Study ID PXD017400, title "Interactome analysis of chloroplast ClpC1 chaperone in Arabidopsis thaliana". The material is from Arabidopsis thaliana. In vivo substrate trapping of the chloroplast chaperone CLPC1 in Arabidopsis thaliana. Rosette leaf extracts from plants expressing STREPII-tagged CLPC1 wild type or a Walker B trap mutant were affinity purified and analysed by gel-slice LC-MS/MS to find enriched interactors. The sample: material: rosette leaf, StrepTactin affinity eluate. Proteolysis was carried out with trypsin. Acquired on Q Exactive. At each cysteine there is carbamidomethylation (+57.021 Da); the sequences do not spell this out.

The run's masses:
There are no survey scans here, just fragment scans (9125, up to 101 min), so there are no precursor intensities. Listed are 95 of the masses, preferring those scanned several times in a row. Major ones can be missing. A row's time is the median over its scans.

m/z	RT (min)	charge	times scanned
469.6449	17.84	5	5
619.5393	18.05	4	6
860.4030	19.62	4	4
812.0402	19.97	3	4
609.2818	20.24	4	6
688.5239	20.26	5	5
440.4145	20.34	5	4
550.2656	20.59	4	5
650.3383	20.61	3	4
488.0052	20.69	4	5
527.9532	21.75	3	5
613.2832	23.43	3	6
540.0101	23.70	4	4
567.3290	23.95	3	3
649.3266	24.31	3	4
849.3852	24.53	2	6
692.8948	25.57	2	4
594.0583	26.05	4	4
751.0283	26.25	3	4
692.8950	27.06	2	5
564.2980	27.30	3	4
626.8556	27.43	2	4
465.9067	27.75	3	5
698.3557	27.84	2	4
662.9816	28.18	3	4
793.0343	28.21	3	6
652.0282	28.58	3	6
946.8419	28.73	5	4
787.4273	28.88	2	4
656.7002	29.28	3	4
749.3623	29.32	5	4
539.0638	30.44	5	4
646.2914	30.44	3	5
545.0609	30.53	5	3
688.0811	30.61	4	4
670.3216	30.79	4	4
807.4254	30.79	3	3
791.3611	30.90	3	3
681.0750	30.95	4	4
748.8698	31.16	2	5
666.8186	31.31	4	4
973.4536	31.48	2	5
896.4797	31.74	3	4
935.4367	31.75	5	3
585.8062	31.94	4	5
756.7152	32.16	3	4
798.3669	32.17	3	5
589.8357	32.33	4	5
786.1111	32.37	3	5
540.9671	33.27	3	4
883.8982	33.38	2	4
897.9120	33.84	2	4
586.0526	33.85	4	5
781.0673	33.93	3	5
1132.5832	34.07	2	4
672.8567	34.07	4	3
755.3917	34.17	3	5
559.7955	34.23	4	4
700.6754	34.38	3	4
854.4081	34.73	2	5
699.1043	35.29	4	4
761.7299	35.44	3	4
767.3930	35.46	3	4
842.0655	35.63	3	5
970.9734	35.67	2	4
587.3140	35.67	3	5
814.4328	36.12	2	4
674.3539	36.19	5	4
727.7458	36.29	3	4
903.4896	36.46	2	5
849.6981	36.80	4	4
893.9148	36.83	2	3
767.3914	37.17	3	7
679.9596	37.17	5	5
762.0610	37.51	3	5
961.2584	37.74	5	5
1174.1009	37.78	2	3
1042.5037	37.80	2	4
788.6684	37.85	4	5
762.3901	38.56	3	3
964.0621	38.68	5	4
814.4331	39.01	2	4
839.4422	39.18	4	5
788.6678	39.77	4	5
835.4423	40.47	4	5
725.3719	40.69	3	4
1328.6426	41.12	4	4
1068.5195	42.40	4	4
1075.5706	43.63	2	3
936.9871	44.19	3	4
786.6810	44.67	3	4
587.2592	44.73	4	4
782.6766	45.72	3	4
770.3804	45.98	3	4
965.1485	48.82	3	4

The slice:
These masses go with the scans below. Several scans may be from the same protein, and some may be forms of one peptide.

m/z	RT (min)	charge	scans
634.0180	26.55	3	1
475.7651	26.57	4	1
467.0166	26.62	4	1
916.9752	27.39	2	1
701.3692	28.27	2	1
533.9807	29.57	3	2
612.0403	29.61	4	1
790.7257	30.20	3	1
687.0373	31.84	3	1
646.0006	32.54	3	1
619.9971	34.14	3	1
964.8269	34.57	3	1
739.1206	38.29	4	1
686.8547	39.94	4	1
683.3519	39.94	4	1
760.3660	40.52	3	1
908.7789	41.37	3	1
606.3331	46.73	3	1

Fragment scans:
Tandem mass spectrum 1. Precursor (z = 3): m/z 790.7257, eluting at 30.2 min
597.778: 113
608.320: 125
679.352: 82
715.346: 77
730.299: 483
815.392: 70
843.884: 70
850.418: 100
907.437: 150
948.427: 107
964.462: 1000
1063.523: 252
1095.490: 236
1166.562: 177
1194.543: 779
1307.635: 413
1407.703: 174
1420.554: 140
Peaks accounted for: {"608.320": "y6", "679.352": "y7 +A", "850.418": "y9 +GN", "907.437": "y10 +G", "964.462": "y11 +G", "1063.523": "y12 +V", "948.427": "b8", "1095.490": "b9 +F", "1194.543": "b10 +V", "597.778": "b10++", "1307.635": "b11 +I", "1166.562": "a10"}
Putative peptide: SFANENREFVIVGGGNAAGYAAR
Est. probability: 0.90
Other candidates: none close
Protein: Monodehydroascorbate reductase, chloroplastic/mitochondrial (MDAR5, P92947)

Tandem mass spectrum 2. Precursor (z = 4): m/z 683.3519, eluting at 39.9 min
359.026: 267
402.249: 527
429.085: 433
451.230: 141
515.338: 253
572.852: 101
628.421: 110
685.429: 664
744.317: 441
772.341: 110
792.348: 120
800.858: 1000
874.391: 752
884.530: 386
Peaks accounted for: {"402.249": "y4", "515.338": "y5 +L", "628.421": "y6 +L", "685.429": "y7 +G", "884.530": "y10 +GAA", "451.230": "b4", "744.317": "b14++", "800.858": "b15++ +L", "874.391": "b16++ +F", "792.348": "b15-NH3++"}
Putative peptide: VDHVPLGCGHDNEGLFVGAAGLLGLGR
Est. probability: 0.90
Other candidates: none close
Protein: Eukaryotic aspartyl protease family protein (F15G16.210, Q9M356)

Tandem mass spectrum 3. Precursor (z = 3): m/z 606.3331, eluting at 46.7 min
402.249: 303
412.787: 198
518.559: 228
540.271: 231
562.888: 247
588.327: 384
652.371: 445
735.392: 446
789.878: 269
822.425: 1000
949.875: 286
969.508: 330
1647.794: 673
Peaks accounted for: {"402.249": "y3 +LNR", "588.327": "y4 +W", "735.392": "y5 +F", "822.425": "y6 +S", "969.508": "y7 +F", "652.371": "b6"}
Putative peptide: [-17.0265]-QGLIKEPVFSFWLNR
Est. probability: 0.90
Other candidates: none close
Protein: Aspartic proteinase A1 (APA1, O65390)

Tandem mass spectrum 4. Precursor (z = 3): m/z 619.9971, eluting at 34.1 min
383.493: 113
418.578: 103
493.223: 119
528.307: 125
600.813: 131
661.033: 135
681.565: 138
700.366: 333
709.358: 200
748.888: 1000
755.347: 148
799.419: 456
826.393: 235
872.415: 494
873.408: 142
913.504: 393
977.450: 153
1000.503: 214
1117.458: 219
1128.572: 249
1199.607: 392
Peaks accounted for: {"709.358": "y5", "872.415": "y6 +Y", "1000.503": "y7 +K", "1128.572": "y8 +Q", "1199.607": "y9 +A", "700.366": "y11++ +SL", "748.888": "y12++ +P", "799.419": "y13++ +T"}
Putative peptide: LFTPSLAQKYEELYR
Est. probability: 0.99
Other candidates: none close
Protein: Monodehydroascorbate reductase, chloroplastic/mitochondrial (MDAR5, P92947)

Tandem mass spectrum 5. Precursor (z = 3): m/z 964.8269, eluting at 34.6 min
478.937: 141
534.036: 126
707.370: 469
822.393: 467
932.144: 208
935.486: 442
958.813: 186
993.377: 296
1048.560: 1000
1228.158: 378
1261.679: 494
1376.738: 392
Peaks accounted for: {"707.370": "y7", "822.393": "y8 +D", "935.486": "y9 +I", "1048.560": "y10 +I", "1261.679": "y13 +GGV", "958.813": "prec-H2O+++"}
Putative peptide: VPGVSESQFKLDATGN[+0.9840]GGVIIDSGTSVTR
Est. probability: 0.55
Other candidates: none close
Protein: Eukaryotic aspartyl protease family protein (F15G16.210, Q9M356), if the peptide is right

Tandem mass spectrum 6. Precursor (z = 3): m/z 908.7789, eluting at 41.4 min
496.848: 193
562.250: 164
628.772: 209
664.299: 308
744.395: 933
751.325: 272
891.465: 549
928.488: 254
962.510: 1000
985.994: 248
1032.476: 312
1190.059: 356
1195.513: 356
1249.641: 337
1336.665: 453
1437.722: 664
Peaks accounted for: {"744.395": "y6", "891.465": "y7 +F", "962.510": "y8 +A", "1249.641": "y11 +STV", "1336.665": "y12 +S", "1437.722": "y13 +T", "985.994": "y18++"}
Putative peptide: LSFGSFDADFSITSSTVAFPQSEKR
Est. probability: 0.90
Other candidates: none close
Protein: Flocculation protein (DUF1296) (At3g07660, Q0WUY5)

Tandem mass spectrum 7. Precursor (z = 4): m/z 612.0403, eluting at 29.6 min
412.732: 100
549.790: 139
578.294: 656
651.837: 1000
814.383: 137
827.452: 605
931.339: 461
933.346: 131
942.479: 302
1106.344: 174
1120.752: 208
Peaks accounted for: {"827.452": "y7", "942.479": "y8 +D", "549.790": "y10++ +GV", "578.294": "y11++ +G", "651.837": "y12++ +F", "931.339": "b9"}
Putative peptide: NADEEEGGELVFGGVDPNHFKGK
Est. probability: 0.90
Other candidates: none close
Protein: Aspartic proteinase A1 (APA1, O65390)

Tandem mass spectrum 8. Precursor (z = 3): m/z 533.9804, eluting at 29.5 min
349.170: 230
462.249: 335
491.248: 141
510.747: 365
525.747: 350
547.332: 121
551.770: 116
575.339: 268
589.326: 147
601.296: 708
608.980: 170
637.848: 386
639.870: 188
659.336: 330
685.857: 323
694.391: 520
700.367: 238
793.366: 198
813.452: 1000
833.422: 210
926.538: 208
Peaks accounted for: {"601.296": "y5", "700.367": "y6 +V", "813.452": "y7 +L", "926.538": "y8 +I", "589.326": "y10++ +NH", "637.848": "y11++ +P", "694.391": "y12++ +I", "462.249": "internal-IPNH"}
Putative peptide: VIIPNHILVPEAER
Est. probability: 0.99
Other candidates: none close
Protein: Flocculation protein (DUF1296) (At3g07660, Q0WUY5)

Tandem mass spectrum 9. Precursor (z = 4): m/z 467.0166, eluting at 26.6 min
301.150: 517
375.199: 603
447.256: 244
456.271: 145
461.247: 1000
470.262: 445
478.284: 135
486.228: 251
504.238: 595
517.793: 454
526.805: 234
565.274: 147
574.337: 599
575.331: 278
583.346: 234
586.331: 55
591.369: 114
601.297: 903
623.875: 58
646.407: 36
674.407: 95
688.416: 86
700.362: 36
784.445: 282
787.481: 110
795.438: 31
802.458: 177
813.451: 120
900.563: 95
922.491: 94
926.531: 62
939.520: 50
Against scan 8, the neutral mass is about 265.12 Da heavier. Recurring here: that scan's y5, y6, y7 and y8.
Peaks accounted for: {"375.199": "y3 +AER", "504.238": "y4 +E", "601.297": "y5 +P", "301.150": "y5++", "700.362": "y6 +V", "813.451": "y7 +L", "926.531": "y8 +I", "478.284": "b4", "591.369": "b5 +I", "688.416": "b6 +P", "802.458": "b7 +N", "939.520": "b8 +H", "470.262": "b8++", "526.805": "b9++ +I", "583.346": "b10++ +L", "486.228": "y4-H2O", "795.438": "y7-H2O", "461.247": "b4-NH3", "574.337": "b5-NH3", "784.445": "b7-H2O", "922.491": "b8-NH3", "517.793": "b9-H2O++", "623.875": "b11-H2O++", "575.331": "internal-PNHIL"}
Putative peptide: QHVIIPNHILVPEAER
Est. probability: 0.99
Other candidates: none close
Protein: Flocculation protein (DUF1296) (At3g07660, Q0WUY5)

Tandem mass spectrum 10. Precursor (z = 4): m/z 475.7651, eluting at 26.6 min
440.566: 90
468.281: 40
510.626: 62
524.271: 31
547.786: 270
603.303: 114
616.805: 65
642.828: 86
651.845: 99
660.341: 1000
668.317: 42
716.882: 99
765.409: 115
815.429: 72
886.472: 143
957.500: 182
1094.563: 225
Peaks accounted for: {"524.271": "y4", "815.429": "y6 +YK", "886.472": "y7 +A", "957.500": "y8 +A", "1094.563": "y9 +H", "547.786": "y9++", "660.341": "y11++ +PQ", "440.566": "y11+++", "716.882": "y12++ +L", "765.409": "y13++ +P", "468.281": "b5", "603.303": "y10-NH3++", "668.317": "internal-PQHAAY"}
Putative peptide: TGLVPLPQHAAYKEFTK
Est. probability: 0.99
Other candidates: none close
Protein: UPF0496 protein At3g28290 (At3g28290, P0DI78)

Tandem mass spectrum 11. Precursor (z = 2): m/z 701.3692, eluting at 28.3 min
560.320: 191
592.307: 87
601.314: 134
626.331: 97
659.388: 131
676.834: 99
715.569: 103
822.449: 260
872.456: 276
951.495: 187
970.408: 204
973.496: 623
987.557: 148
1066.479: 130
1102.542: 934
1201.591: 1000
Peaks accounted for: {"872.456": "y7", "973.496": "y8 +T", "1102.542": "y9 +E", "1201.591": "y10 +V", "601.314": "y10++", "592.307": "y10-H2O++"}
Putative peptide: SLVETYFESAKK
Est. probability: 0.90
Other candidates: none close
Protein: UPF0496 protein At3g28290 (At3g28290, P0DI78)

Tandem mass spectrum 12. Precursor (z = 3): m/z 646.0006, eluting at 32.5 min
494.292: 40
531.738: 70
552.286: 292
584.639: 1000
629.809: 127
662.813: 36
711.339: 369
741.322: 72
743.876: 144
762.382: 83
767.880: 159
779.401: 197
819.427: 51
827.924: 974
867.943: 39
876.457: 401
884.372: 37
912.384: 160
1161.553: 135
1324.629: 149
Peaks accounted for: {"494.292": "y4", "743.876": "y13++", "779.401": "y14++ +A", "827.924": "y15++ +P", "552.286": "y15+++", "876.457": "y16++ +P", "584.639": "y16+++", "711.339": "b8", "819.427": "y15-NH3++", "867.943": "y16-NH3++"}
Putative peptide: [+42.0106]-AAPPASSSAREEFVYLAK
Est. probability: 0.90
Other candidates: none close
Protein: 14-3-3-like protein GF14 phi (GRF4, P46077)

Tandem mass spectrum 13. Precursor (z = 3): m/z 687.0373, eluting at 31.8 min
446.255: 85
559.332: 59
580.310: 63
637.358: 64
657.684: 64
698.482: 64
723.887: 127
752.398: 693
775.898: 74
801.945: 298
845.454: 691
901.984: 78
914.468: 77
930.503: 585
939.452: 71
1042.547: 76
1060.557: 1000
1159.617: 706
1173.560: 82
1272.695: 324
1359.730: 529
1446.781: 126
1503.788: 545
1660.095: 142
Peaks accounted for: {"446.255": "y4", "1060.557": "y9", "1159.617": "y10 +V", "580.310": "y10++", "1272.695": "y11 +L", "1359.730": "y12 +S", "1446.781": "y13 +S", "723.887": "y13++", "1503.788": "y14 +G", "752.398": "y14++", "801.945": "y15++ +V", "845.454": "y16++ +S", "901.984": "y17++ +L", "930.503": "y18++ +G", "914.468": "y8-NH3", "1042.547": "y9-H2O"}
Putative peptide: AQGLSVGSSLVEEDKLDLAK
Est. probability: 0.99
Other candidates: none close
Protein: Phosphoglycerate kinase 3, cytosolic (PGK3, Q9SAJ4)

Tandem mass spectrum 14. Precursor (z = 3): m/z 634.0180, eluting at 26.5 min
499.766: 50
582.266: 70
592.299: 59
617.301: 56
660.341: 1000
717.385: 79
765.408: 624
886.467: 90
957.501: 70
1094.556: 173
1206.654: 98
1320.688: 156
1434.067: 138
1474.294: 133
The same neutral mass as scan 10, in a different charge state and at about the same time. The peaks in common include scan 10's y7, y8, y9, y11++ and y13++.
Peaks accounted for: {"886.467": "y7", "957.501": "y8 +A", "1094.556": "y9 +H", "660.341": "y11++ +PQ", "765.408": "y13++ +PL"}
Putative peptide: TGLVPLPQHAAYKEFTK
Est. probability: 0.90
Other candidates: none close
Protein: UPF0496 protein At3g28290 (At3g28290, P0DI78)

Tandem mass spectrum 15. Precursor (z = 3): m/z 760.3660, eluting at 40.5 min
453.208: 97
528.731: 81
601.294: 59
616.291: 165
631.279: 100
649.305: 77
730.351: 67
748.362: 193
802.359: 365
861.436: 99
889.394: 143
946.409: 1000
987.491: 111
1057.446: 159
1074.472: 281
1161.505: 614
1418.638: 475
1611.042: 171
Peaks accounted for: {"616.291": "y4", "802.359": "y6 +GE", "889.394": "y7 +S", "946.409": "y8 +G", "1074.472": "y9 +Q", "1161.505": "y10 +S", "1418.638": "y13 +SGL", "649.305": "b8", "748.362": "b9 +V", "861.436": "b10 +I", "1057.446": "y9-NH3", "528.731": "y9-H2O++", "631.279": "b8-H2O", "730.351": "b9-H2O", "987.491": "b12-H2O"}
Putative peptide: TAGGFSGAVISGLSQGSGEYFMR
Est. probability: 0.90
Other candidates: none close
Protein: Eukaryotic aspartyl protease family protein (F15G16.210, Q9M356)

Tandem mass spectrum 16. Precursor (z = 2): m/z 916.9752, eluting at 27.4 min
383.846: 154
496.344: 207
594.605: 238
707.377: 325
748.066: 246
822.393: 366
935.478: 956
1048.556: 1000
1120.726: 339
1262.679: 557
Peaks accounted for: {"707.377": "y7", "822.393": "y8 +D", "935.478": "y9 +I", "1048.556": "y10 +I"}
Putative peptide: LDATGNGGVIIDSGTSVTR
Est. probability: 0.60
Other candidates: none close
Protein: Eukaryotic aspartyl protease family protein (F15G16.210, Q9M356), if the peptide is right

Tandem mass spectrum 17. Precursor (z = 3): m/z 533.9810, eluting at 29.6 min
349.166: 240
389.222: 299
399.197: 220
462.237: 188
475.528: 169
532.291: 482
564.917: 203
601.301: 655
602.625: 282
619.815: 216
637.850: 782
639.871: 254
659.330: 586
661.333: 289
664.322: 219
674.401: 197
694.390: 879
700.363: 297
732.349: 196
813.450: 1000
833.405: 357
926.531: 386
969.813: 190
Same precursor as scan 8 and at about the same time. The peaks in common include that scan's y5, y6, y7, y8, y11++ and y12++.
Peaks accounted for: {"601.301": "y5", "700.363": "y6 +V", "813.450": "y7 +L", "926.531": "y8 +I", "637.850": "y11++ +PNH", "694.390": "y12++ +I", "674.401": "b6"}
Putative peptide: VIIPNHILVPEAER
Est. probability: 0.99
Other candidates: none close
Protein: Flocculation protein (DUF1296) (At3g07660, Q0WUY5)

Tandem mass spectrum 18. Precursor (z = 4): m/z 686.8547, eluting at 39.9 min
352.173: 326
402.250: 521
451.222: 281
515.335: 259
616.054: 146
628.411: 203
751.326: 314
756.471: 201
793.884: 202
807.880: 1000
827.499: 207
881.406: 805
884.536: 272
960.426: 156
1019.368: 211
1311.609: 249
Peaks accounted for: no assignments
Putative peptide: unidentified

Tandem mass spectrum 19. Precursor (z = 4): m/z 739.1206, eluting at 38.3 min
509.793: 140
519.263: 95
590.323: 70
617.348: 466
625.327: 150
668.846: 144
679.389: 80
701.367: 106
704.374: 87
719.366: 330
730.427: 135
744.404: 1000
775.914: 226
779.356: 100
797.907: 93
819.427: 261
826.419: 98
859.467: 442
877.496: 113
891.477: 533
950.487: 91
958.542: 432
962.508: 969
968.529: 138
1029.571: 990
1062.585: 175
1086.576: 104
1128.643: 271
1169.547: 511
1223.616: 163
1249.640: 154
Relative to scan 6, this peptide measures about 229.14 Da heavier. Shared peaks include scan 6's y6, y7, y8 and y11.
Peaks accounted for: {"744.404": "y6", "891.477": "y7 +F", "962.508": "y8 +A", "1249.640": "y11 +STV", "625.327": "y11++", "668.846": "y12++ +S", "719.366": "y13++ +T", "775.914": "y14++ +I", "819.427": "y15++ +S", "950.487": "y17++ +DF", "1169.547": "b11", "704.374": "b7-NH3"}
Putative peptide: TKLSFGSFDADFSITSSTVAFPQSEKR
Est. probability: 0.90
Other candidates: none close
Protein: Flocculation protein (DUF1296) (At3g07660, Q0WUY5)
Likely interfering peptide: GSGFVAVEIPFTPR/2 at m/z 738.90, with y6 730.427, y7 859.467, y8 958.542, y9 1029.571, y10 1128.643

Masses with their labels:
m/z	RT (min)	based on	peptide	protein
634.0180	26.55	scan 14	TGLVPLPQHAAYKEFTK	At3g28290
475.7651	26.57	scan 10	TGLVPLPQHAAYKEFTK	At3g28290
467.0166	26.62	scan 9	QHVIIPNHILVPEAER	Flocculation protein (DUF1296) (Q0WUY5)
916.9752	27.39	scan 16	LDATGNGGVIIDSGTSVTR (uncertain)	F15G16.210, if the peptide is right
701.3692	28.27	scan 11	SLVETYFESAKK	At3g28290
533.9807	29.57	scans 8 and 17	VIIPNHILVPEAER	Flocculation protein (DUF1296) (Q0WUY5)
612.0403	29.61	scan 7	NADEEEGGELVFGGVDPNHFKGK	APA1
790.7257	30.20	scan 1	SFANENREFVIVGGGNAAGYAAR	MDAR5
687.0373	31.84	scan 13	AQGLSVGSSLVEEDKLDLAK	PGK3
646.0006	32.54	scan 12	[+42.0106]-AAPPASSSAREEFVYLAK	GRF4
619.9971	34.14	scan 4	LFTPSLAQKYEELYR	MDAR5
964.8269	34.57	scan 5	VPGVSESQFKLDATGN[+0.9840]GGVIIDSGTSVTR (uncertain)	F15G16.210, if the peptide is right
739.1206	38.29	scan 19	TKLSFGSFDADFSITSSTVAFPQSEKR	Flocculation protein (DUF1296) (Q0WUY5)
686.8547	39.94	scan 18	unlabelled	-
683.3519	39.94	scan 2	VDHVPLGCGHDNEGLFVGAAGLLGLGR	F15G16.210
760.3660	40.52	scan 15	TAGGFSGAVISGLSQGSGEYFMR	F15G16.210
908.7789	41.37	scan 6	LSFGSFDADFSITSSTVAFPQSEKR	Flocculation protein (DUF1296) (Q0WUY5)
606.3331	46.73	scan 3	[-17.0265]-QGLIKEPVFSFWLNR	APA1

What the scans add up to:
- Scans 1 and 4: 2 peptides of Monodehydroascorbate reductase, chloroplastic/mitochondrial (MDAR5, P92947). These scans cover residues 55-77 and 255-269 of its 493 residues.
- Scans 2 and 15: 2 peptides of Eukaryotic aspartyl protease family protein (F15G16.210, Q9M356). These scans cover residues 116-138 and 240-266 of its 483 residues. Scans 5 and 16 may belong here too.
- Scans 3 and 7: 2 peptides of Aspartic proteinase A1 (APA1, O65390). These scans cover residues 212-249 of its 506 residues.
- Scans 6, 8, 9, 17 and 19: 4 peptides of Flocculation protein (DUF1296) (At3g07660, Q0WUY5). These scans cover residues 367-409 of its 841 residues.
- Scans 10, 11 and 14: 2 peptides of UPF0496 protein At3g28290 (At3g28290, P0DI78). These scans cover residues 52-68 and 96-107 of its 385 residues.